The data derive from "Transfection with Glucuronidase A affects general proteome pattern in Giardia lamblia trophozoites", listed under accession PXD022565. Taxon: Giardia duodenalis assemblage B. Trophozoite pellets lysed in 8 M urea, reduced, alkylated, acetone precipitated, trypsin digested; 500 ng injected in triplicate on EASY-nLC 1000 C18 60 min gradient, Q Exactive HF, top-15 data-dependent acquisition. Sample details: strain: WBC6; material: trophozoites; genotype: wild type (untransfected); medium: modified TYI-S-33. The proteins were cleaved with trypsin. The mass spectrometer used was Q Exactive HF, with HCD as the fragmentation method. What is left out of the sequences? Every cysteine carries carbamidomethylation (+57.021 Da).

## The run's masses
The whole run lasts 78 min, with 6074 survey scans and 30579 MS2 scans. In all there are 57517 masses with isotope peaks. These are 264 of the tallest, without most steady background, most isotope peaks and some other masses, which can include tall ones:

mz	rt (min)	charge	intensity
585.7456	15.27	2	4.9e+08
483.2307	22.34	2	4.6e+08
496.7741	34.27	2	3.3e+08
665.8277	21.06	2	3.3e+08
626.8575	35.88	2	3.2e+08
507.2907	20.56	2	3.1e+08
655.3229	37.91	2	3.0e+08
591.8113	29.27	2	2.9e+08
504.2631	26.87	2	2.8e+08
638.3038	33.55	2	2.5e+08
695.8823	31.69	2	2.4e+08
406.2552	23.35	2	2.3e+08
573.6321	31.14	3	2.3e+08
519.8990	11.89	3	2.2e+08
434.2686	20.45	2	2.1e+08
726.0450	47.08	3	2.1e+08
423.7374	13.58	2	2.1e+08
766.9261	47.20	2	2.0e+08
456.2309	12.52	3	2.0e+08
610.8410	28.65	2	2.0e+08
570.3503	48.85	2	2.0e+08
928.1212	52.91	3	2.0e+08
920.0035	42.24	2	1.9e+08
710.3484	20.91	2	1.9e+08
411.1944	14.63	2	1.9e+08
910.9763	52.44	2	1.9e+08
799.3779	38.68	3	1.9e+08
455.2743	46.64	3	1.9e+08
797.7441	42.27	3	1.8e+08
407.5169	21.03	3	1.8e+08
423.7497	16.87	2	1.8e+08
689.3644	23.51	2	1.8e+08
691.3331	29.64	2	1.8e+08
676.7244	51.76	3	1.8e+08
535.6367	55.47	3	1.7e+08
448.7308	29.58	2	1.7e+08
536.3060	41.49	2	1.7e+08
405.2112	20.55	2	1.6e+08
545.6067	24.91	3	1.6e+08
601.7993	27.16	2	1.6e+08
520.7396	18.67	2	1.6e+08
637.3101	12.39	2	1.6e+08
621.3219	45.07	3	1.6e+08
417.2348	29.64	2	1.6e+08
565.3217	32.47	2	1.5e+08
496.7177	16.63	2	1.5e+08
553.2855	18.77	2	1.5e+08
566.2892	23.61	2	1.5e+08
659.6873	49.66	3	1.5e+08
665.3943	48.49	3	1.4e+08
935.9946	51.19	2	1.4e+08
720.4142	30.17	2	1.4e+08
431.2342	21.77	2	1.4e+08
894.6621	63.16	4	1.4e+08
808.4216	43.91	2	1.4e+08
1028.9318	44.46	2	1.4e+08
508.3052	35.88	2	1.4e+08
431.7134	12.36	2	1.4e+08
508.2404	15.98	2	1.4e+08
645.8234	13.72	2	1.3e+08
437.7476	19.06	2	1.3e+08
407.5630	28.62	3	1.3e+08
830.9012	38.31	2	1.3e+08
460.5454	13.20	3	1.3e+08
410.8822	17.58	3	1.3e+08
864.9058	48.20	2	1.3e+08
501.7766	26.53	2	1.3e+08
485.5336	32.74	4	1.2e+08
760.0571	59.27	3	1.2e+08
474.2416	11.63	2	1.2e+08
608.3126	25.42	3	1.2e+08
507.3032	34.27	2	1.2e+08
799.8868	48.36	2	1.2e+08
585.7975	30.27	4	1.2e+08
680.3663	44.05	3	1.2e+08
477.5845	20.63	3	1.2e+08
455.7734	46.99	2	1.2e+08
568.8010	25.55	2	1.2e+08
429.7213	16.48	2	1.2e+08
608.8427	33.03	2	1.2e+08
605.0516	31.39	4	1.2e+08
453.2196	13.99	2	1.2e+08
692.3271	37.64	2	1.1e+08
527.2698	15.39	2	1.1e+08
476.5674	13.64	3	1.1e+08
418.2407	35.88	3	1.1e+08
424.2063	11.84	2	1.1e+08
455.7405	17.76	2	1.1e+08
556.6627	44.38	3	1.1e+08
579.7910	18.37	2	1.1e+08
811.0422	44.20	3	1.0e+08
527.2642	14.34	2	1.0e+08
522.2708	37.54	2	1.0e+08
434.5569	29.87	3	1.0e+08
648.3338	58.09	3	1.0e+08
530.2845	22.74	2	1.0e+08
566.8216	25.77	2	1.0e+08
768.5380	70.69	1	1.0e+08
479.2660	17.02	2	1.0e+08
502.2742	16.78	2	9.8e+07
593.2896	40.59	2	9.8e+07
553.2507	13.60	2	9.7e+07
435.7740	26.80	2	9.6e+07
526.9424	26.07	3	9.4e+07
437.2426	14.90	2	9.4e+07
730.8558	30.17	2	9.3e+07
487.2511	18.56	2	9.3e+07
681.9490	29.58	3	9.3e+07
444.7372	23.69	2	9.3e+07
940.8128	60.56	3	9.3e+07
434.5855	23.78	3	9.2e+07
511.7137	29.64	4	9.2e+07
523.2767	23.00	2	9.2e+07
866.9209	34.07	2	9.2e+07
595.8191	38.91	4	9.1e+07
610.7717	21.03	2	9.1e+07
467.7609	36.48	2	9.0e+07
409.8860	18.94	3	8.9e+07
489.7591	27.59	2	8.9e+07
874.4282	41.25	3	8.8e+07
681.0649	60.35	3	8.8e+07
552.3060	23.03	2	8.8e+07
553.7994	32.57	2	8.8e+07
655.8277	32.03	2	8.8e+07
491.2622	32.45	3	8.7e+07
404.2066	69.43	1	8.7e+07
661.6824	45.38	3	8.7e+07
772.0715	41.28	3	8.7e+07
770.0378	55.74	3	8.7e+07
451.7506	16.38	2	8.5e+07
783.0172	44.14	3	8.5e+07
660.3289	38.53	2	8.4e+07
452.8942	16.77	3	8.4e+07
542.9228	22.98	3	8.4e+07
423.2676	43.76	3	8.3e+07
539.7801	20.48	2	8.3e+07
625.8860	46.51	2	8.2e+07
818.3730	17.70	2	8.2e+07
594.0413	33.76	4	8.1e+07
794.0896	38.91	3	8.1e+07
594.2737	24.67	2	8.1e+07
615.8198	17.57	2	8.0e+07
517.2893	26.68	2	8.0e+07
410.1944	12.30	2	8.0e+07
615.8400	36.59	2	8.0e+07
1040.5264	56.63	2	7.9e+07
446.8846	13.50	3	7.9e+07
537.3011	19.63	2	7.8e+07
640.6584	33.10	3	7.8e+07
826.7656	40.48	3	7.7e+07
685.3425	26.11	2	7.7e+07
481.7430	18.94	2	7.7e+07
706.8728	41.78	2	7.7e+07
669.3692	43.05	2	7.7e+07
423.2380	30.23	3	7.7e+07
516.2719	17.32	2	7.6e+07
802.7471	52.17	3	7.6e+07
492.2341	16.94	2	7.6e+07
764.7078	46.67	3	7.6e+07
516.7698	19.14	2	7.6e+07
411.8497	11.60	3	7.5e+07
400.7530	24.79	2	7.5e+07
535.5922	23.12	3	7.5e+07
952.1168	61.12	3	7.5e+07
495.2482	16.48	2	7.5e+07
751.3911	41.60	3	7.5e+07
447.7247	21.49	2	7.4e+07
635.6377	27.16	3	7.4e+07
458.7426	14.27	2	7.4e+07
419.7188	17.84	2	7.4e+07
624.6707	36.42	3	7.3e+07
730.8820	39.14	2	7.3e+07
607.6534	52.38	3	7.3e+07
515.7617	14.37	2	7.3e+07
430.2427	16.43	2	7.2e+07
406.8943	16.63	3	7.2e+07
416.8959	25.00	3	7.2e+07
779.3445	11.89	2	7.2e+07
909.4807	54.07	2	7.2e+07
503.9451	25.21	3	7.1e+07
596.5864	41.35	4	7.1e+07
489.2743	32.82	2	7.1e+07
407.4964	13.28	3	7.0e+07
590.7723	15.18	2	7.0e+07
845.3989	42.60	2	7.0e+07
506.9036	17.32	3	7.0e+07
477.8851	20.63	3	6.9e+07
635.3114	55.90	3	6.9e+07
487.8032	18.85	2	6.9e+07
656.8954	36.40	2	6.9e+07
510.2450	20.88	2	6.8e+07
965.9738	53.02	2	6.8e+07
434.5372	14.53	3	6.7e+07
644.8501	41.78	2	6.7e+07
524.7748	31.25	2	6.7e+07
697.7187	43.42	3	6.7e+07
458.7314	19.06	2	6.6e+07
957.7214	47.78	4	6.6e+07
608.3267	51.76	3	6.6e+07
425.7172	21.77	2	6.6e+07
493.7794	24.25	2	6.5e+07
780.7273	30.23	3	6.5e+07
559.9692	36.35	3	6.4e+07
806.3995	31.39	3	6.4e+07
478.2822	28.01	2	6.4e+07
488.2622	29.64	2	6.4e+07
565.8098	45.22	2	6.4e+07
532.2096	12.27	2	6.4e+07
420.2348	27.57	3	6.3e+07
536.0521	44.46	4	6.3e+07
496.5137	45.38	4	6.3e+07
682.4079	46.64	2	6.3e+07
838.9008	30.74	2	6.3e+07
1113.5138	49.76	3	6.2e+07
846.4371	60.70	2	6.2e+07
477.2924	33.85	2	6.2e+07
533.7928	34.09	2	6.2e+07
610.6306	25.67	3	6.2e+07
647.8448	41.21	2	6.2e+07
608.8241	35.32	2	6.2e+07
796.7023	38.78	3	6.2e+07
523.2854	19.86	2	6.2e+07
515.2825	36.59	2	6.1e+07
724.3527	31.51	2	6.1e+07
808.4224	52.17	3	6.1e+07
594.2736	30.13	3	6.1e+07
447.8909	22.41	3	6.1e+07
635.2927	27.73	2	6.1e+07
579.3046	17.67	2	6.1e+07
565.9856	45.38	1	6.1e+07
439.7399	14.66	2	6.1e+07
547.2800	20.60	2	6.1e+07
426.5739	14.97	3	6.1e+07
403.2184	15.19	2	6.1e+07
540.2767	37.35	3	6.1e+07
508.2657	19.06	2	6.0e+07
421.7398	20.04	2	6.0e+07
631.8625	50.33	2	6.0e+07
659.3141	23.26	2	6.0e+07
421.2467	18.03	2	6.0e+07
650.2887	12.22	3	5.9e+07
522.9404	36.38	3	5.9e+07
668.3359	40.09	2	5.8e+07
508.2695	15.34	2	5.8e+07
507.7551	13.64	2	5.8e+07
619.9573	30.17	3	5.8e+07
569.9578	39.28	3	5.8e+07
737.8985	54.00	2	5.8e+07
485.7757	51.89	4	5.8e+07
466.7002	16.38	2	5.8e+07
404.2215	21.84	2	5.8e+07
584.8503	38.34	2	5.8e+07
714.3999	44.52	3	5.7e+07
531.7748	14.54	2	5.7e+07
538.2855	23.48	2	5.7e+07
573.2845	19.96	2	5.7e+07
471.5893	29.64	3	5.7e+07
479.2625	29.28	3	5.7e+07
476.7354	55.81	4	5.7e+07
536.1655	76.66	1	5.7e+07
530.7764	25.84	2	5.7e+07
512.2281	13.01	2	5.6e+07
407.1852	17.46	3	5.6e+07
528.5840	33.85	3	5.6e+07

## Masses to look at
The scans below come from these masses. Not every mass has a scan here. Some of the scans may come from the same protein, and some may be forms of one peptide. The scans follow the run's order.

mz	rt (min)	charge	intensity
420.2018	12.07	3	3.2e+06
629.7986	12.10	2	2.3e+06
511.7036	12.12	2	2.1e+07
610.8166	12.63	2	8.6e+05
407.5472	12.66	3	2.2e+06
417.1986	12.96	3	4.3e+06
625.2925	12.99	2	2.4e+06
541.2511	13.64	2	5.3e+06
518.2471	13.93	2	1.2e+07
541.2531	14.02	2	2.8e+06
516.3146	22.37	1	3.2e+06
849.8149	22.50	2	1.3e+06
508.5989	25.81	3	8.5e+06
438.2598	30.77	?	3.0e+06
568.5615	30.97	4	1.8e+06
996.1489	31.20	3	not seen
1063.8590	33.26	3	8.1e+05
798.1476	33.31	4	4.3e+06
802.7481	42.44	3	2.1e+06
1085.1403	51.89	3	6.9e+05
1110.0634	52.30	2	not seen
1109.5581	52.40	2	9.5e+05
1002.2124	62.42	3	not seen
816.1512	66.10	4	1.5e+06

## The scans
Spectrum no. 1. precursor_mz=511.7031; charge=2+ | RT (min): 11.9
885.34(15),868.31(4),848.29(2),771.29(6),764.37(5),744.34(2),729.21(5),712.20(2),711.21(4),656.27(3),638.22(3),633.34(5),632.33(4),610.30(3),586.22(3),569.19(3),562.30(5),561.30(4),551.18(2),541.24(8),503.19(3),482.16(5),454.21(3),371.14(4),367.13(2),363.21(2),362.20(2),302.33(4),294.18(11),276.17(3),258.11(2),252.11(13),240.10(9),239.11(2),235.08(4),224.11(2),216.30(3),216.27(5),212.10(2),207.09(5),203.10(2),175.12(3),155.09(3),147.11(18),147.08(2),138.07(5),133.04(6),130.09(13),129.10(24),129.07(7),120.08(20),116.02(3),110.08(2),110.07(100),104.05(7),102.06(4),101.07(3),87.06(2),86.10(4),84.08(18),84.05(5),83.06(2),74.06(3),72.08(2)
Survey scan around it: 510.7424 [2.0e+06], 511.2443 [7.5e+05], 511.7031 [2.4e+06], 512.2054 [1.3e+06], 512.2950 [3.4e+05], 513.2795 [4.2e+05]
Fragment matches: 147.11 y1; 294.18 y2; 454.21 y3; 541.24 y4; 656.27 y5; 771.29 y6; 885.34 y7; 252.11 b2; 367.13 b3; 482.16 b4; 569.19 b5; 129.10 y1-H2O; 130.09 y1-NH3; 276.17 y2-H2O; 868.31 y7-NH3; 235.08 b2-NH3; 551.18 b5-H2O; 711.21 b6-H2O; 712.20 b6-NH3; 224.11 a2; 503.19 precursor-NH3++; 84.08 imm. K-NH3; 87.06 imm. N; 110.07 imm. H; 120.08 imm. F; 133.04 imm. C(cam)
Suggested sequence: HNDDSCFK [0.99]

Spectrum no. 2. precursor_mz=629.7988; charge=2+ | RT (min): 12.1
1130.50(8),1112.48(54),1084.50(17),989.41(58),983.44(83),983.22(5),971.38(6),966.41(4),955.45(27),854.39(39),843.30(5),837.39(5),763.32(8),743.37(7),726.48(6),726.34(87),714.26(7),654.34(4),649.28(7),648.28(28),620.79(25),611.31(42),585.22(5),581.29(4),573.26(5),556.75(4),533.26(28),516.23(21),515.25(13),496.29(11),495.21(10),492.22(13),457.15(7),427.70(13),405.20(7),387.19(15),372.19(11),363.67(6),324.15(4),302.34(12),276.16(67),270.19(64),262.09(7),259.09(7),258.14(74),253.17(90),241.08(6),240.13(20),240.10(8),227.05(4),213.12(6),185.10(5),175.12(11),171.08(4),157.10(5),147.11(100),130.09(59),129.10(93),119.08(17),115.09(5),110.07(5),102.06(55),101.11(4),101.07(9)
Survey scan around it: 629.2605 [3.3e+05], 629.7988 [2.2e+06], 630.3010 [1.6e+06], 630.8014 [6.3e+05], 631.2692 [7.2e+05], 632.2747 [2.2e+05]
Fragment matches: 147.11 y1; 276.16 y2; 405.20 y3; 533.26 y4; 648.28 y5; 763.32 y6; 989.41 y8; 495.21 y8++; 573.26 y9++; 270.19 b2; 496.29 b4; 611.31 b5; 726.34 b6; 363.67 b6++; 854.39 b7; 427.70 b7++; 983.44 b8; 492.22 b8++; 1112.48 b9; 556.75 b9++; 129.10 y1-H2O; 130.09 y1-NH3; 258.14 y2-H2O; 387.19 y3-H2O; 515.25 y4-H2O; 516.23 y4-NH3; 253.17 b2-NH3; 966.41 b8-NH3; 955.45 a8; 620.79 precursor-H2O++; 241.08 internal EE-H2O; 259.09 internal EE; 457.15 internal PEDD; 585.22 internal PEDDQ; 714.26 internal PEDDQE; 101.07 imm. Q; 101.11 imm. K; 102.06 imm. E
Suggested sequence: IRPEDDQEEK [0.99]

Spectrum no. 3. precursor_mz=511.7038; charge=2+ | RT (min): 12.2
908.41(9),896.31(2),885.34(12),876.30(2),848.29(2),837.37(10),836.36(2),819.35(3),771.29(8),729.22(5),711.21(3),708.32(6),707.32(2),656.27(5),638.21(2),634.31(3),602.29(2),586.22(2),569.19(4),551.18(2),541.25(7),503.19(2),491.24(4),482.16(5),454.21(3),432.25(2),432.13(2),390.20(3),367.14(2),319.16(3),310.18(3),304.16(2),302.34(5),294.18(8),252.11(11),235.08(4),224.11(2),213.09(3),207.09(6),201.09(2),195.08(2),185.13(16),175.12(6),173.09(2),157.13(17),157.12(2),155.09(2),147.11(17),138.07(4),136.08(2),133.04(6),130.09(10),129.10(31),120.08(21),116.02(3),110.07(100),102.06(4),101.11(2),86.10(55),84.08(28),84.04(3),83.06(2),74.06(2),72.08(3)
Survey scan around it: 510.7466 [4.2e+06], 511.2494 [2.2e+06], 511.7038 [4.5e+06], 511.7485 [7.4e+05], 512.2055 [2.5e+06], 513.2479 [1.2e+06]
The same precursor as scan 1 and at about the same time. Recurring here: scan 1's b5, y1, y2, y3, y4, y5, y6 and y7.
Fragment matches: 147.11 y1; 294.18 y2; 454.21 y3; 541.25 y4; 656.27 y5; 771.29 y6; 885.34 y7; 252.11 b2; 367.14 b3; 482.16 b4; 569.19 b5; 729.22 b6; 876.30 b7; 129.10 y1-H2O; 130.09 y1-NH3; 235.08 b2-NH3; 551.18 b5-H2O; 711.21 b6-H2O; 224.11 a2; 848.29 a7; 503.19 precursor-NH3++; 432.13 internal NDDS; 84.08 imm. K-NH3; 101.11 imm. K; 110.07 imm. H; 120.08 imm. F; 133.04 imm. C(cam)
Suggested sequence: HNDDSCFK [0.99]

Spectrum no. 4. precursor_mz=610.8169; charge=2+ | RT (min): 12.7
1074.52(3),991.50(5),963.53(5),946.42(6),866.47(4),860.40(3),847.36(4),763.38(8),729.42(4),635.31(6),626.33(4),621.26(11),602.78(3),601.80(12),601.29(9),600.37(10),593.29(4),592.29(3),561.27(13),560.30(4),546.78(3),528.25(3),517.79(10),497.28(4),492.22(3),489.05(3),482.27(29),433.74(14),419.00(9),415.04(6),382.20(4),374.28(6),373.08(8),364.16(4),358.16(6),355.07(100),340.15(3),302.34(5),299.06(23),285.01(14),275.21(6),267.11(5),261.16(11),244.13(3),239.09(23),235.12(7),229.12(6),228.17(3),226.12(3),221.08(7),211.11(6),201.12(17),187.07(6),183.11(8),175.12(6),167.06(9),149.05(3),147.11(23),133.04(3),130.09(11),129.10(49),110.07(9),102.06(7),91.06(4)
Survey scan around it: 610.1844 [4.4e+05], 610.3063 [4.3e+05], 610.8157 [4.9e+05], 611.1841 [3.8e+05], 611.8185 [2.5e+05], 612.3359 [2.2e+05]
Fragment matches: 147.11 y1; 275.21 y2; 374.28 y3; 600.37 y5; 729.42 y6; 866.47 y7; 433.74 y7++; 963.53 y8; 482.27 y8++; 517.79 y9++; 187.07 b2; 492.22 b5; 621.26 b6; 847.36 b8; 946.42 b9; 1074.52 b10; 129.10 y1-H2O; 130.09 y1-NH3; 601.80 precursor-H2O++; 364.16 internal PHE; 102.06 imm. E; 110.07 imm. H
Suggested sequence: ADAPHEPEVKK [0.99]
Probable second peptide in the scan: EVEVHEHVNK/2 at m/z 610.31, with 229.12 b2; 261.16 y2; 358.16 b3; 497.28 y4; 626.33 y5; 763.38 y6; 991.50 y8

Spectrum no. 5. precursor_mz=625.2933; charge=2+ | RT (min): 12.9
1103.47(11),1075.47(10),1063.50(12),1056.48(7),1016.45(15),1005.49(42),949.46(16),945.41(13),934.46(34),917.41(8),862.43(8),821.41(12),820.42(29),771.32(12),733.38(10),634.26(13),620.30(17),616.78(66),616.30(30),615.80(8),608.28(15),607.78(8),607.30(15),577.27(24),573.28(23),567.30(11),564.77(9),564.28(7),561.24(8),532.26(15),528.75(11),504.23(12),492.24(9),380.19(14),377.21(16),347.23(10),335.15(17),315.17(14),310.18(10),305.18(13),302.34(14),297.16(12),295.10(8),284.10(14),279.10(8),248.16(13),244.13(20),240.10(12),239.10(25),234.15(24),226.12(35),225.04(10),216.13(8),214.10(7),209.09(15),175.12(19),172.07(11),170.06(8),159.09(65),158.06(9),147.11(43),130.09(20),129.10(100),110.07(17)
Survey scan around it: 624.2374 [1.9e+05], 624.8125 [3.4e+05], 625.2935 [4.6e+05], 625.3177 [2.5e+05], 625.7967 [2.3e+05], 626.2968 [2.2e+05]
Fragment matches: 147.11 y1; 234.15 y2; 305.18 y3; 820.42 y7; 949.46 y8; 1063.50 y9; 532.26 y9++; 945.41 b7; 1016.45 b8; 1103.47 b9; 129.10 y1-H2O; 130.09 y1-NH3; 216.13 y2-H2O; 284.10 b2-NH3; 917.41 a7; 616.78 precursor-NH3++; 159.09 imm. W
Suggested sequence: WNETREEASK [0.99]

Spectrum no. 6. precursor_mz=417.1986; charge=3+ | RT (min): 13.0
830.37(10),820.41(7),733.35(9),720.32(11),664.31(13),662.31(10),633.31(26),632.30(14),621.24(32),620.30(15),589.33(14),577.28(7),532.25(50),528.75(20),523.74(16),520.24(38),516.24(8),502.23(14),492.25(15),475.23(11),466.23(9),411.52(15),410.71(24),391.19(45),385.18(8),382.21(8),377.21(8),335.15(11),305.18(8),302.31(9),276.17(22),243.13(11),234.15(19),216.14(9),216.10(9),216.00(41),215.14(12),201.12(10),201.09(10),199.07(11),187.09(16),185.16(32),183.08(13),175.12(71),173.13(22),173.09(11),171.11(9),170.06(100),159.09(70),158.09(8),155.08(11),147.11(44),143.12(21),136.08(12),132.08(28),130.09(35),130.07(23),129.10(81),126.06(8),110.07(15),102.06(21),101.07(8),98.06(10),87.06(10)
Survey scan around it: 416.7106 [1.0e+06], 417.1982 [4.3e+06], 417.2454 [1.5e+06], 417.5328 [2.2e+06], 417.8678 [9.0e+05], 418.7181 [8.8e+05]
Same neutral mass as scan 5, at another charge and at about the same time. The peaks in common include scan 5's y1, y2, y3, y7 and y9++.
Fragment matches: 147.11 y1; 234.15 y2; 305.18 y3; 820.41 y7; 410.71 y7++; 475.23 y8++; 532.25 y9++; 129.10 y1-H2O; 130.09 y1-NH3; 216.14 y2-H2O; 466.23 y8-H2O++; 523.74 y9-NH3++; 411.52 precursor-NH3+++; 516.24 internal ETRE; 87.06 imm. N; 102.06 imm. E; 159.09 imm. W
Suggested sequence: WNETREEASK [0.99]

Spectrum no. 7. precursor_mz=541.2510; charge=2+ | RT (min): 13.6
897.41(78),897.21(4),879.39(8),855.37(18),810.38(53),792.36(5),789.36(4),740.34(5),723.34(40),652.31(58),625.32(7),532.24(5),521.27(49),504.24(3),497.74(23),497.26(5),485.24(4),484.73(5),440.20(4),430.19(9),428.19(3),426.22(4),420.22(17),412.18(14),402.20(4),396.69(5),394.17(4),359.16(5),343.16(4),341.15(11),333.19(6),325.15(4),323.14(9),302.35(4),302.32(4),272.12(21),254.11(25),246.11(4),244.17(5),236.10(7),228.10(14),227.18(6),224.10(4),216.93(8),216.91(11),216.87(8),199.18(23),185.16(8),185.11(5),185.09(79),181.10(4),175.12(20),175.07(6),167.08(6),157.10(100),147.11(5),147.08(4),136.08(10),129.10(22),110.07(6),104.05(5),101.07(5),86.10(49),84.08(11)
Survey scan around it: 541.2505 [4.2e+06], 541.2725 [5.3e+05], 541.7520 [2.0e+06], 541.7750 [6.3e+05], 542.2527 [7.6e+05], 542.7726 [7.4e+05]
Fragment matches: 175.12 y1; 333.19 y3; 420.22 y4; 521.27 y5; 652.31 y6; 723.34 y7; 810.38 y8; 897.41 y9; 497.74 y10++; 185.09 b2; 272.12 b3; 359.16 b4; 430.19 b5; 792.36 y8-H2O; 396.69 y8-H2O++; 879.39 y9-H2O; 440.20 y9-H2O++; 167.08 b2-H2O; 254.11 b3-H2O; 341.15 b4-H2O; 412.18 b5-H2O; 157.10 a2; 402.20 a5; 532.24 precursor-H2O++; 147.08 internal SS-CO; 175.07 internal SS; 228.10 internal SSA-H2O; 246.11 internal SSA; 343.16 internal PSSA; 104.05 imm. M
Suggested sequence: SPSSAMTSSAR [0.99]

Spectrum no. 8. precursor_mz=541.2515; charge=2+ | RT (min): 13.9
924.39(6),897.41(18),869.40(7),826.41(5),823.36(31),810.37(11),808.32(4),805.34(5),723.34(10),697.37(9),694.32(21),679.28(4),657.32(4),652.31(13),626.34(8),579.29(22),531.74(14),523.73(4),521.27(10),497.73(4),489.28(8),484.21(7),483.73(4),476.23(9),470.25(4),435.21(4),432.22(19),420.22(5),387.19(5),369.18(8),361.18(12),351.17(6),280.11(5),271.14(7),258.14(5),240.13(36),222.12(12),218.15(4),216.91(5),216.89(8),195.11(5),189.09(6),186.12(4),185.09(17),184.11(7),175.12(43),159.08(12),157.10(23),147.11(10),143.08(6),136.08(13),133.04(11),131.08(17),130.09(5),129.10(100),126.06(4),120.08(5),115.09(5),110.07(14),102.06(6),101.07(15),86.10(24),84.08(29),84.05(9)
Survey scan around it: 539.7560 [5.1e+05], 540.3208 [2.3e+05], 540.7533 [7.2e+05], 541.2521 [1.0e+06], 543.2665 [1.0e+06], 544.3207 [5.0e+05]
Same precursor as scan 7 and at about the same time. Recurring here: that scan's b2, y1, y4, y5, y6, y7, y9 and y10++.
Fragment matches: 175.12 y1; 420.22 y4; 521.27 y5; 652.31 y6; 723.34 y7; 897.41 y9; 497.73 y10++; 185.09 b2; 157.10 a2
Suggested sequence: SPSSAMTSSAR [0.99]
Probable second peptide in the scan: EKEDFAADR/2 at m/z 540.75, with 258.14 b2; 361.18 y3; 387.19 b3; 432.22 y4; 579.29 y5; 694.32 y6; 823.36 y7

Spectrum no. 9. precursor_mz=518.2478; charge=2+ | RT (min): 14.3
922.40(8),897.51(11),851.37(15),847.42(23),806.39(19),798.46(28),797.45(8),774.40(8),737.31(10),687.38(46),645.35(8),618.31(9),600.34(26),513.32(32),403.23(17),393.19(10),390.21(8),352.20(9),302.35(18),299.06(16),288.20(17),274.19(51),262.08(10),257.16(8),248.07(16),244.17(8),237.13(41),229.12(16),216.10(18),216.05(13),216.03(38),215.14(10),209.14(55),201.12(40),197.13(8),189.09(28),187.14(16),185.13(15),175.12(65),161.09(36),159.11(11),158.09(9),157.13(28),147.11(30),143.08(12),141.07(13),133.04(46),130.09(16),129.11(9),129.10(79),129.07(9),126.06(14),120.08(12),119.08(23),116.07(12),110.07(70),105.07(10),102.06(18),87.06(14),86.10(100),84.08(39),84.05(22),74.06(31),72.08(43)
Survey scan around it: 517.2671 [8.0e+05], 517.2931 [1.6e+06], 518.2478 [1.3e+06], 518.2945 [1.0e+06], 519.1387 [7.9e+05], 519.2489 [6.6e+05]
Fragment matches: 175.12 y1; 288.20 y2; 513.32 y4; 257.16 y4++; 600.34 y5; 687.38 y6; 847.42 y7; 189.09 b2; 158.09 y1-NH3; 74.06 a1; 161.09 a2; 84.05 imm. Q-NH3; 86.10 imm. L/I; 129.11 imm. R; 133.04 imm. C(cam)
Suggested sequence: TSCSSPQLR [0.99]

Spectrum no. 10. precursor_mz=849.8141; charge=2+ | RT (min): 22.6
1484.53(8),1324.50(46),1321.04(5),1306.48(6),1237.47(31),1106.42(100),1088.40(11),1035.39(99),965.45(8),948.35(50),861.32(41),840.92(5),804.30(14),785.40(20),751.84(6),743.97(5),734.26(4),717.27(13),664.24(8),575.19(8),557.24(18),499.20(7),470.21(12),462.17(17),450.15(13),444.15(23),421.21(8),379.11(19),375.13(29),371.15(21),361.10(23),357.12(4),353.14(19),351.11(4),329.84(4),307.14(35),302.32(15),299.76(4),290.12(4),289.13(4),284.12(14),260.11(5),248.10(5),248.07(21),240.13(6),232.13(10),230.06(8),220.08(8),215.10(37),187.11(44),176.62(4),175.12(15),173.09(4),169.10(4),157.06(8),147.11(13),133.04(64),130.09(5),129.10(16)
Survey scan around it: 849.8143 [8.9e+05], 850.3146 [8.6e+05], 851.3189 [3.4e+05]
Fragment matches: 147.11 y1; 307.14 y2; 470.21 y3; 557.24 y4; 717.27 y5; 804.30 y6; 861.32 y7; 948.35 y8; 1035.39 y9; 1106.42 y10; 1237.47 y11; 1324.50 y12; 1484.53 y13; 215.10 b2; 375.13 b3; 462.17 b4; 664.24 b6; 129.10 y1-H2O; 130.09 y1-NH3; 289.13 y2-H2O; 290.12 y2-NH3; 1088.40 y10-H2O; 1306.48 y12-H2O; 357.12 b3-H2O; 444.15 b4-H2O; 575.19 b5-H2O; 187.11 a2; 220.08 internal CS-CO; 230.06 internal CS-H2O; 248.07 internal CS; 260.11 internal VC; 361.10 internal CSM-H2O; 379.11 internal CSM; 450.15 internal CSMA; 133.04 imm. C(cam)
Suggested sequence: DVCSMASSGSCSYCK [0.99]

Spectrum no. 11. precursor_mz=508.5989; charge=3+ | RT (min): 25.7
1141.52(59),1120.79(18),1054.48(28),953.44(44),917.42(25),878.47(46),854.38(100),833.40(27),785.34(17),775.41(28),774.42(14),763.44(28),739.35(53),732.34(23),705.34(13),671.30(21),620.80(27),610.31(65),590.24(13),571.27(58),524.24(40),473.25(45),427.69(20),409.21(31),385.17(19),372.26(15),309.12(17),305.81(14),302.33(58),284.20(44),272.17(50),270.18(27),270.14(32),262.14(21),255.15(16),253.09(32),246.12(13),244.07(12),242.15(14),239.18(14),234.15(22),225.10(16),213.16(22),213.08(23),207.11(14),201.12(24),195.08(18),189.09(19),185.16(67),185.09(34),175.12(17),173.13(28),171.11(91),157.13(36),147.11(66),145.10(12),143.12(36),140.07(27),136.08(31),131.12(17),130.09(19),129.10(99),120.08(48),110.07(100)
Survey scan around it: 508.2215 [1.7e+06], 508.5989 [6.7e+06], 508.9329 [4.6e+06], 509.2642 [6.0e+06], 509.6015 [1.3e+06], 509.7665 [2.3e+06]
Fragment matches: 175.12 y1; 272.17 y2; 473.25 y4; 610.31 y5; 739.35 y6; 854.38 y7; 427.69 y7++; 953.44 y8; 1054.48 y9; 1141.52 y10; 571.27 y10++; 620.80 y11++; 171.11 b2; 284.20 b3; 255.15 y2-NH3; 143.12 a2; 173.13 internal TV-CO; 185.16 internal LV-CO; 189.09 internal ST; 201.12 internal TV; 213.16 internal LV; 225.10 internal HS; 270.18 internal GLV; 110.07 imm. H
Suggested sequence: IGLVSTVDEHSNPR [0.99]

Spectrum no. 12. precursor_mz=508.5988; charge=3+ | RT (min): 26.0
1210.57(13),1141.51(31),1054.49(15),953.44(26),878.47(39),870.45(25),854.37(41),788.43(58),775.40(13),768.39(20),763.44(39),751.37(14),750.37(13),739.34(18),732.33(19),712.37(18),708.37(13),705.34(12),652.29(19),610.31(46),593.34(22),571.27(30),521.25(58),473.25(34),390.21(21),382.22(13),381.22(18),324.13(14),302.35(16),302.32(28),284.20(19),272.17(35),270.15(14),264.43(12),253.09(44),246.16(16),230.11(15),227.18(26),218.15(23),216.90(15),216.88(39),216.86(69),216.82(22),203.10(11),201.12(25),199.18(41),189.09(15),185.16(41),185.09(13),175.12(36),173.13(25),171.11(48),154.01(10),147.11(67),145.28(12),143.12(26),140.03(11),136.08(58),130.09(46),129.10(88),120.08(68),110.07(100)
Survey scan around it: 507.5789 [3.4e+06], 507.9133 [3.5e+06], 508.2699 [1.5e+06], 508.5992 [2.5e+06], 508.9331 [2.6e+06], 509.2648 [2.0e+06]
Same precursor as scan 11 and at about the same time. The peaks in common include that scan's y4, y5, y6, y7, y8, y9, y10 and y10++.
Fragment matches: 175.12 y1; 272.17 y2; 473.25 y4; 610.31 y5; 739.34 y6; 854.37 y7; 953.44 y8; 1054.49 y9; 1141.51 y10; 571.27 y10++; 171.11 b2; 284.20 b3; 143.12 a2; 110.07 imm. H
Suggested sequence: IGLVSTVDEHSNPR [0.99]
Probable second peptide in the scan: KGGFMMTGTTQYAK/3 at m/z 507.58, with 147.11 y1; 218.15 y2; 390.21 b4; 521.25 b5; 652.29 b6; 768.39 y7

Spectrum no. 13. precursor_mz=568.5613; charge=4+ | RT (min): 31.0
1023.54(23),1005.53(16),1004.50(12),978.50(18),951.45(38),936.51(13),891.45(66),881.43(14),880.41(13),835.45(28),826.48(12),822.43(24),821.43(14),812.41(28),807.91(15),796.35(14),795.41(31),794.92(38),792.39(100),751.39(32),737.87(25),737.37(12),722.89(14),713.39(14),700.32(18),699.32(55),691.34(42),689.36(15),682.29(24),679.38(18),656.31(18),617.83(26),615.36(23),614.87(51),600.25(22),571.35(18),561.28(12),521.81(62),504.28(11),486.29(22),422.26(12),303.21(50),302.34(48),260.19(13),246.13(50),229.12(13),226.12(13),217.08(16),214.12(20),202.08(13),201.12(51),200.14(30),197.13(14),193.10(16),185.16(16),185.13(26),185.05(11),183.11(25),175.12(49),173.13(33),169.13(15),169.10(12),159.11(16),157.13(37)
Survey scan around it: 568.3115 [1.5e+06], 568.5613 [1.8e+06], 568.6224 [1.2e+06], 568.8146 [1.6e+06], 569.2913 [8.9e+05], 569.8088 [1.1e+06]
Fragment matches: 175.12 y1; 422.26 y7++; 486.29 y8++; 521.81 y9++; 571.35 y10++; 614.87 y11++; 679.38 y12++; 722.89 y13++; 751.39 y14++; 794.92 y15++; 821.43 b16++; 713.39 y6-NH3; 826.48 y7-NH3; 835.45 y16-H2O++; 812.41 b16-H2O++; 202.08 a2
Suggested sequence: DNKKPVSGSESVAQITANLRR via the M+1 peak [0.98]

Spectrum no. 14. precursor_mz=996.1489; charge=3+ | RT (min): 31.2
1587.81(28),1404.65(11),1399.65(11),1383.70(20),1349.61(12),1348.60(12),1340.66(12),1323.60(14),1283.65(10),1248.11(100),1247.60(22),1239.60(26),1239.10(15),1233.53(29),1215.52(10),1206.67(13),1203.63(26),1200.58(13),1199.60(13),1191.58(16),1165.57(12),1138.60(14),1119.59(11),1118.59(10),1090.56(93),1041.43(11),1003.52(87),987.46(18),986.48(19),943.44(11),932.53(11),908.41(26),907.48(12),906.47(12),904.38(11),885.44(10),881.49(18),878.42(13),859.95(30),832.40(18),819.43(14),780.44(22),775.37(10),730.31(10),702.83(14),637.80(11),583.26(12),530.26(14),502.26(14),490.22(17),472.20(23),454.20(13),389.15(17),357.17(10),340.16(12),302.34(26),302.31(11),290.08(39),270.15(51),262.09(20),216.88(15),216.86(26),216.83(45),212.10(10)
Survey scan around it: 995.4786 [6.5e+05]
Fragment matches: 819.43 y8; 906.47 y9; 1003.52 y10; 502.26 y10++; 1090.56 y11; 1203.63 y12; 1247.60 y24++; 490.22 b5; 1239.10 y24-NH3++; 270.15 b3-H2O; 357.17 b4-H2O; 472.20 b5-H2O; 389.15 internal QME; 1239.60 y24-NH3++ isotope; 1248.11 y24++ isotope
Suggested sequence: TSVSDPPQMESHTPNTAISPSTGNSALTR via the M+3 peak [0.40]; else TSVSDPPQMESHTPN[Deamidated]TAISPSTGNSALTR via the M+2 peak [0.15]
The extra dalton could be deamidation or an isotope peak.

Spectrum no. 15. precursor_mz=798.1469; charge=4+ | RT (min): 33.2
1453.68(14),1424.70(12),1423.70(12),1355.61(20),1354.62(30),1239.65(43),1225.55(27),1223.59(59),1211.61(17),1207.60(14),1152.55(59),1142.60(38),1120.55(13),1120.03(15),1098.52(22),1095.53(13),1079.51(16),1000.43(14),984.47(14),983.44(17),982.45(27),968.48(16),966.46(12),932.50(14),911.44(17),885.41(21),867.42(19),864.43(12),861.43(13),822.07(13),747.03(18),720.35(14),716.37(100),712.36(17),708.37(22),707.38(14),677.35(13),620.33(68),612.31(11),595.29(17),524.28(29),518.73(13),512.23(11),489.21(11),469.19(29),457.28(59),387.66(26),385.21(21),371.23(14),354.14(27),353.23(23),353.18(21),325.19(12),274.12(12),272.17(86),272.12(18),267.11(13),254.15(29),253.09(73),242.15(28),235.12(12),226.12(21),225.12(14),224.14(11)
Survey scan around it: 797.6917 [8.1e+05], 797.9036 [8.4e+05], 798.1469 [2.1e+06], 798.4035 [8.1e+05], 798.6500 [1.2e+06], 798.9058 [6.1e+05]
Fragment matches: 272.17 y2; 716.37 y6; 1142.60 y10; 1239.65 y11; 620.33 y11++; 677.35 y12++; 864.43 y15++; 1120.03 y19++; 747.03 y19+++; 822.07 y21+++; 242.15 b2; 612.31 b5; 1223.59 y21-H2O++; 224.14 b2-H2O; 225.12 b2-NH3; 353.18 b3-NH3; 595.29 b5-NH3; 707.38 b6-H2O; 708.37 b6-NH3; 932.50 b8-H2O; 966.46 b16-H2O++; 1120.55 b19-H2O++; 226.12 internal PQ; 235.12 internal PH; 325.19 internal NLP; 489.21 internal YNPN; 512.23 internal PHYN; 524.28 internal PPNSK
Suggested sequence: QIQQNLPQPHYNPNYNPPNSKPAFEPR via the M+1 peak [0.85]

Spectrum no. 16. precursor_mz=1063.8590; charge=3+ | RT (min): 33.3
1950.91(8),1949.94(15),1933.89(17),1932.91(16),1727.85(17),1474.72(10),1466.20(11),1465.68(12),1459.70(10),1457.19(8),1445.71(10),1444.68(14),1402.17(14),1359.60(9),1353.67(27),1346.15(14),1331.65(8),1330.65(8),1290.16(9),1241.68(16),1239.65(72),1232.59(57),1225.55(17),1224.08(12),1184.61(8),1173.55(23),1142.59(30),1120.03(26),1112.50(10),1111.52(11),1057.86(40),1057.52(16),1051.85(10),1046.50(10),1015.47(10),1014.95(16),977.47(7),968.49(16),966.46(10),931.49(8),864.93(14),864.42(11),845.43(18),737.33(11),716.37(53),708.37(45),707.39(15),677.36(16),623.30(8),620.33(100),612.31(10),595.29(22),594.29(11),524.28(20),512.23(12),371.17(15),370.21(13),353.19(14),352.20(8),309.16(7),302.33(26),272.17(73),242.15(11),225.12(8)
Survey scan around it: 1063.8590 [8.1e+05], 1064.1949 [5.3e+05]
Fragment matches: 272.17 y2; 716.37 y6; 931.49 y8; 1142.59 y10; 1239.65 y11; 620.33 y11++; 1353.67 y12; 677.36 y12++; 1727.85 y15; 864.42 y15++; 1120.03 y19++; 1232.59 y21++; 1346.15 y23++; 242.15 b2; 370.21 b3; 612.31 b5; 1184.61 b10; 1949.94 b16; 1111.52 y19-NH3++; 1224.08 y21-NH3++; 1465.68 y25-NH3++; 225.12 b2-NH3; 352.20 b3-H2O; 353.19 b3-NH3; 594.29 b5-H2O; 595.29 b5-NH3; 707.39 b6-H2O; 708.37 b6-NH3; 1330.65 b11-NH3; 1444.68 b12-NH3; 1932.91 b16-NH3; 966.46 b16-H2O++; 1015.47 b17-NH3++; 1057.52 precursor-H2O+++; 1057.86 precursor-NH3+++; 309.16 internal NPP; 371.17 internal QQN; 524.28 internal PPNSK; 737.33 internal PQPHYN; 864.93 y15++ isotope; 1331.65 b11-NH3 isotope
Suggested sequence: QIQQNLPQPHYNPNYNPPNSKPAFEPR via the M+1 peak [0.99]

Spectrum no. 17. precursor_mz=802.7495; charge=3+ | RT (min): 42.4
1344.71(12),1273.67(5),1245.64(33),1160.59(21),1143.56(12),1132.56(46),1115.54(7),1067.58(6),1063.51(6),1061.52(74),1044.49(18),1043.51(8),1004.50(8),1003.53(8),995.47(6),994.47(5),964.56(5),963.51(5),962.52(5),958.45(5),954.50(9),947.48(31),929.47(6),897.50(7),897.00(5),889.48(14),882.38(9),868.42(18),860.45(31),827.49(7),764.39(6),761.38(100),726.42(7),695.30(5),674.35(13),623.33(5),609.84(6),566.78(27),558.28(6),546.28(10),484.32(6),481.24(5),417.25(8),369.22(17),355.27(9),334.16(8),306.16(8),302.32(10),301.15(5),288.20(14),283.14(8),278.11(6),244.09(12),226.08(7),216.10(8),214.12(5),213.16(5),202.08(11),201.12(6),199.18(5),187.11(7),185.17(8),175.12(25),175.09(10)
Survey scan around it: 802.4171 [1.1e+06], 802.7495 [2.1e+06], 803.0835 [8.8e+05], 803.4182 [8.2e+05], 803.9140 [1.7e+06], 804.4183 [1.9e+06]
Fragment matches: 175.12 y1; 288.20 y2; 417.25 y3; 546.28 y4; 674.35 y5; 761.38 y6; 860.45 y7; 947.48 y8; 1061.52 y9; 1160.59 y10; 1273.67 y11; 355.27 b3; 484.32 b4; 726.42 b6; 889.48 b7; 1003.53 b8; 1132.56 b9; 566.78 b9++; 1245.64 b10; 623.33 b10++; 1344.71 b11; 929.47 y8-H2O; 1043.51 y9-H2O; 1044.49 y9-NH3; 1143.56 y10-NH3; 1115.54 b9-NH3; 558.28 b9-NH3++; 764.39 b13-H2O++; 185.17 internal LV-CO; 187.11 internal SV; 202.08 internal NS; 213.16 internal LV; 214.12 internal VN; 216.10 internal SQ; 226.08 internal EN-H2O; 244.09 internal EN; 278.11 internal YN; 283.14 internal VNS-H2O; 301.15 internal VNS
Suggested sequence: KLIENQYNELVNSVSQEELR via the M+1 peak [0.99]

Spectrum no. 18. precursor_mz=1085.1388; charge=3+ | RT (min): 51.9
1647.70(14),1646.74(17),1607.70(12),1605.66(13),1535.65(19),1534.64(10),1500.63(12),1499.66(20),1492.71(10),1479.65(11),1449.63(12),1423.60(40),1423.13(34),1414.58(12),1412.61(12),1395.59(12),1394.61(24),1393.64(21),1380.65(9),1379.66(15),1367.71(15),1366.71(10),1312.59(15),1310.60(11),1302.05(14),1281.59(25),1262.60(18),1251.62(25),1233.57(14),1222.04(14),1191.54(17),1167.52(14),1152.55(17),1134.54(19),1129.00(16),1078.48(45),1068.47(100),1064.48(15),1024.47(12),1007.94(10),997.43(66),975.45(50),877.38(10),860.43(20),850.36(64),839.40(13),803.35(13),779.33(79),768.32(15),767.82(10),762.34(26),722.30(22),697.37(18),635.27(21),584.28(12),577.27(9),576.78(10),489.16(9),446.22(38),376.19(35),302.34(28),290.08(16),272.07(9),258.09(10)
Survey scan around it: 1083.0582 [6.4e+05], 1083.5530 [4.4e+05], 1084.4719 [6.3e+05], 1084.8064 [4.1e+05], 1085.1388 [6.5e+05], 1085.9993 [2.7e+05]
Fragment matches: 376.19 y3; 635.27 y6; 722.30 y7; 779.33 y8; 850.36 y9; 997.43 y10; 1068.47 y11; 1167.52 y12; 1281.59 y13; 1412.61 y14; 1499.66 y15; 1646.74 y16; 584.28 b5; 697.37 b6; 860.43 b7; 975.45 b8; 1534.64 b13; 767.82 b13++; 1605.66 b14; 803.35 b14++; 1394.61 y14-H2O; 1395.59 y14-NH3; 1078.48 precursor-H2O+++; 258.09 internal PC; 489.16 internal PCCA; 768.32 b13++ isotope; 1535.65 b13 isotope
Suggested sequence: LAHDFLYDPCCAAAFSMNVAFAGSGSDSNR via the M+2 peak [0.99]

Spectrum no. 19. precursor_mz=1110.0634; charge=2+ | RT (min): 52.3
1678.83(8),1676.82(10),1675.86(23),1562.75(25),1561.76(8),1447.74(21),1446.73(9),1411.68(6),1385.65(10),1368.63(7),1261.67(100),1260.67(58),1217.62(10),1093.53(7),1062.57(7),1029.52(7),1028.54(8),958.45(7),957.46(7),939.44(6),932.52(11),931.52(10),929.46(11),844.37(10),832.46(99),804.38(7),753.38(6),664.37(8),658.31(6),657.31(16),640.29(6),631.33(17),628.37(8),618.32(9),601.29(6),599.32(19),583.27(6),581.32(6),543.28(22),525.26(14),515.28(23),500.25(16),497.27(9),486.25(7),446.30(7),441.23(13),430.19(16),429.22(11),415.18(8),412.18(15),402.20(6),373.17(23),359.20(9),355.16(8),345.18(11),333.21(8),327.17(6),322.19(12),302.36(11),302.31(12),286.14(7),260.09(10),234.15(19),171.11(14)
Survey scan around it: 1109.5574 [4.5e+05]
Fragment matches: 234.15 y2; 333.21 y3; 446.30 y4; 664.37 y6; 832.46 y8; 931.52 y9; 1062.57 y10; 1260.67 y12; 1446.73 y14; 1561.76 y15; 171.11 b2; 373.17 b4; 543.28 b6; 957.46 b10; 1385.65 b14; 355.16 b4-H2O; 412.18 b5-H2O; 525.26 b6-H2O; 753.38 b8-H2O; 939.44 b10-H2O; 345.18 a4; 515.28 a6; 929.46 a10; 260.09 internal SDG; 286.14 internal DGI; 415.18 internal LDGE; 429.22 internal PTMV; 500.25 internal PASML; 599.32 internal PASMLV; 932.52 y9 isotope; 958.45 b10 isotope; 1261.67 y12 isotope; 1447.74 y14 isotope; 1562.75 y15 isotope
Suggested sequence: GISDGILDGEPTMVPASMLVSK via the M+2 peak [0.99]

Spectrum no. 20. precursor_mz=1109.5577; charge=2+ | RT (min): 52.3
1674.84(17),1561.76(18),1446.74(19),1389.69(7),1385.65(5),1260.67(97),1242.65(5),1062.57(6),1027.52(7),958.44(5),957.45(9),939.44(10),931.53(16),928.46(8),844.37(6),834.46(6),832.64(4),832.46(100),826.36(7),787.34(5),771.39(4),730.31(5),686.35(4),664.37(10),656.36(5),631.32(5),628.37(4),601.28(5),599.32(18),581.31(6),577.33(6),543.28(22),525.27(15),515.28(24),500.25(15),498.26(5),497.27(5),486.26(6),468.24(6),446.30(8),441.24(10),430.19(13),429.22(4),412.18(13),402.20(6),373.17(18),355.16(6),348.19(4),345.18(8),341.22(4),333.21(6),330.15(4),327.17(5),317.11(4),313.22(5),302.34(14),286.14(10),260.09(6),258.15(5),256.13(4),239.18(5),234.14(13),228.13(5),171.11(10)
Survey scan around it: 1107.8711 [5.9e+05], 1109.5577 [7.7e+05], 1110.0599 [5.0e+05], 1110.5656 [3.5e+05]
Fragment matches: 234.14 y2; 333.21 y3; 446.30 y4; 577.33 y5; 664.37 y6; 832.46 y8; 931.53 y9; 1062.57 y10; 1260.67 y12; 1389.69 y13; 1446.74 y14; 1561.76 y15; 1674.84 y16; 171.11 b2; 258.15 b3; 373.17 b4; 430.19 b5; 543.28 b6; 656.36 b7; 771.39 b8; 957.45 b10; 1385.65 b14; 1242.65 y12-H2O; 686.35 y13-H2O++; 355.16 b4-H2O; 412.18 b5-H2O; 525.27 b6-H2O; 939.44 b10-H2O; 345.18 a4; 402.20 a5; 515.28 a6; 628.37 a7; 256.13 internal PAS; 260.09 internal SDG; 286.14 internal DGI; 330.15 internal PTM; 429.22 internal PTMV; 500.25 internal PASML; 599.32 internal PASMLV
Suggested sequence: GISDGILDGEPTMVPASMLVSK via the M+1 peak [0.99]

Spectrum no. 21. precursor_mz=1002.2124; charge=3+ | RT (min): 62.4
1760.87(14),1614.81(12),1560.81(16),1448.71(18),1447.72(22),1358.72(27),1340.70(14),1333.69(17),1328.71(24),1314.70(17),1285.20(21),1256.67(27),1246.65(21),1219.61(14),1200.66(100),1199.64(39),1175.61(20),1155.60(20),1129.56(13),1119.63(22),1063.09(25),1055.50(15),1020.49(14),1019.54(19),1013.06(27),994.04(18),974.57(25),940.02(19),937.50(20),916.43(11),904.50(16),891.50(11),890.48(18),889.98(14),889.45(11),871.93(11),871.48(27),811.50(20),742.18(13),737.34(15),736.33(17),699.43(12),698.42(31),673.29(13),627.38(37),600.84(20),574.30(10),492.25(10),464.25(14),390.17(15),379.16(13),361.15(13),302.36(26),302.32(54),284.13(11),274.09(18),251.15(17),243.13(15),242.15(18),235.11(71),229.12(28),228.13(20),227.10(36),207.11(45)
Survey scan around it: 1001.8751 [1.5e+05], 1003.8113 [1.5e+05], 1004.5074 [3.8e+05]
Fragment matches: 904.50 y7; 1019.54 y8; 1175.61 y10; 1246.65 y11; 1333.69 y12; 1447.72 y13; 1560.81 y14; 1199.64 y22++; 235.11 b2; 492.25 b5; 1614.81 y15-NH3; 207.11 a2; 464.25 a5; 228.13 internal GLG
Suggested sequence: YALSGLGNLQLLQALNSAGVDCLQSLRK via the M+2 peak [0.55]; else YALSGLGNLQLLQ[Deamidated]ALNSAGVDCLQSLRK via the M+1 peak [0.25]; else YALSGLGNLQLLQALN[Deamidated]SAGVDCLQSLRK via the M+1 peak [0.10]
The extra dalton could be deamidation or an isotope peak.

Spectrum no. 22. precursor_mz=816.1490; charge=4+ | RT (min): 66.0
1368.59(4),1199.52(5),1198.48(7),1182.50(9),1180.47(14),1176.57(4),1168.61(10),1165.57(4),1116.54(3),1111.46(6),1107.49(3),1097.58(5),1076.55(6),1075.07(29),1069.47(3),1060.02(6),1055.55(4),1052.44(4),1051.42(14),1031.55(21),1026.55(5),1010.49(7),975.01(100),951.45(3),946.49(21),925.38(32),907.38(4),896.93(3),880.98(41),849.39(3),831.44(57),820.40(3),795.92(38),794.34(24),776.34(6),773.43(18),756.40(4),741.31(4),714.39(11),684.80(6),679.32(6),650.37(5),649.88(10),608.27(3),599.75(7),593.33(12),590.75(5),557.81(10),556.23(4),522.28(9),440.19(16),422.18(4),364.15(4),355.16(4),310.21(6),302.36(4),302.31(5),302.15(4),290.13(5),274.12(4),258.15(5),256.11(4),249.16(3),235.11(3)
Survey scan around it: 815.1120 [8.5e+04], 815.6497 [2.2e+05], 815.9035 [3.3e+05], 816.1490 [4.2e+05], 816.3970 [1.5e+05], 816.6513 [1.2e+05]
Fragment matches: 773.43 y7; 557.81 y11++; 593.33 y12++; 714.39 y14++; 795.92 y15++; 831.44 y16++; 880.98 y17++; 946.49 y18++; 975.01 y19++; 1031.55 y20++; 1075.07 y21++; 440.19 b5; 608.27 b7; 679.32 b8; 794.34 b9; 925.38 b10; 1111.46 b11; 556.23 b11++; 1198.48 b12; 599.75 b12++; 1368.59 b14; 684.80 b14++; 756.40 y7-NH3; 1026.55 y10-NH3; 1097.58 y11-NH3; 1168.61 y12-NH3; 422.18 b5-H2O; 776.34 b9-H2O; 907.38 b10-H2O; 1180.47 b12-H2O; 590.75 b12-H2O++; 741.31 b15-H2O++; 235.11 internal AY; 256.11 internal WS-H2O; 258.15 internal SLG; 274.12 internal WS; 302.15 internal LGM; 355.16 internal PAAD; 364.15 internal AYE
Suggested sequence: GGSHTPAADMWSLGMVAYELAAGGRPPFLSGR via the M+2 peak [0.99]

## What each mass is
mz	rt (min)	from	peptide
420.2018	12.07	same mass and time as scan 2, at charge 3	IRPEDDQEEK
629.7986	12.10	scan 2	IRPEDDQEEK
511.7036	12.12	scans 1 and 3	HNDDSCFK
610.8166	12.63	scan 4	ADAPHEPEVKK
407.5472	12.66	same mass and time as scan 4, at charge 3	ADAPHEPEVKK
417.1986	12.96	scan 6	WNETREEASK
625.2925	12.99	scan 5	WNETREEASK
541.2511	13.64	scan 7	SPSSAMTSSAR
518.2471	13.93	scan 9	TSCSSPQLR
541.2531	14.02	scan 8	SPSSAMTSSAR
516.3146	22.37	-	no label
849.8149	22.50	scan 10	DVCSMASSGSCSYCK
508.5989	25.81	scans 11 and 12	IGLVSTVDEHSNPR
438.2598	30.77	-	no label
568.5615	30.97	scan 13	DNKKPVSGSESVAQITANLRR via the M+1 peak
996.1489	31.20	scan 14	TSVSDPPQMESHTPNTAISPSTGNSALTR via the M+3 peak (only a guess)
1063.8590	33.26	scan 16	QIQQNLPQPHYNPNYNPPNSKPAFEPR via the M+1 peak
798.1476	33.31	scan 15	QIQQNLPQPHYNPNYNPPNSKPAFEPR via the M+1 peak
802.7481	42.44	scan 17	KLIENQYNELVNSVSQEELR via the M+1 peak
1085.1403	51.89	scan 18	LAHDFLYDPCCAAAFSMNVAFAGSGSDSNR via the M+2 peak
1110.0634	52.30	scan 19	GISDGILDGEPTMVPASMLVSK via the M+2 peak
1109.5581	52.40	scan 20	GISDGILDGEPTMVPASMLVSK via the M+1 peak
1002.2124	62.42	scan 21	YALSGLGNLQLLQALNSAGVDCLQSLRK via the M+2 peak (uncertain)
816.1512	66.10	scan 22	GGSHTPAADMWSLGMVAYELAAGGRPPFLSGR via the M+2 peak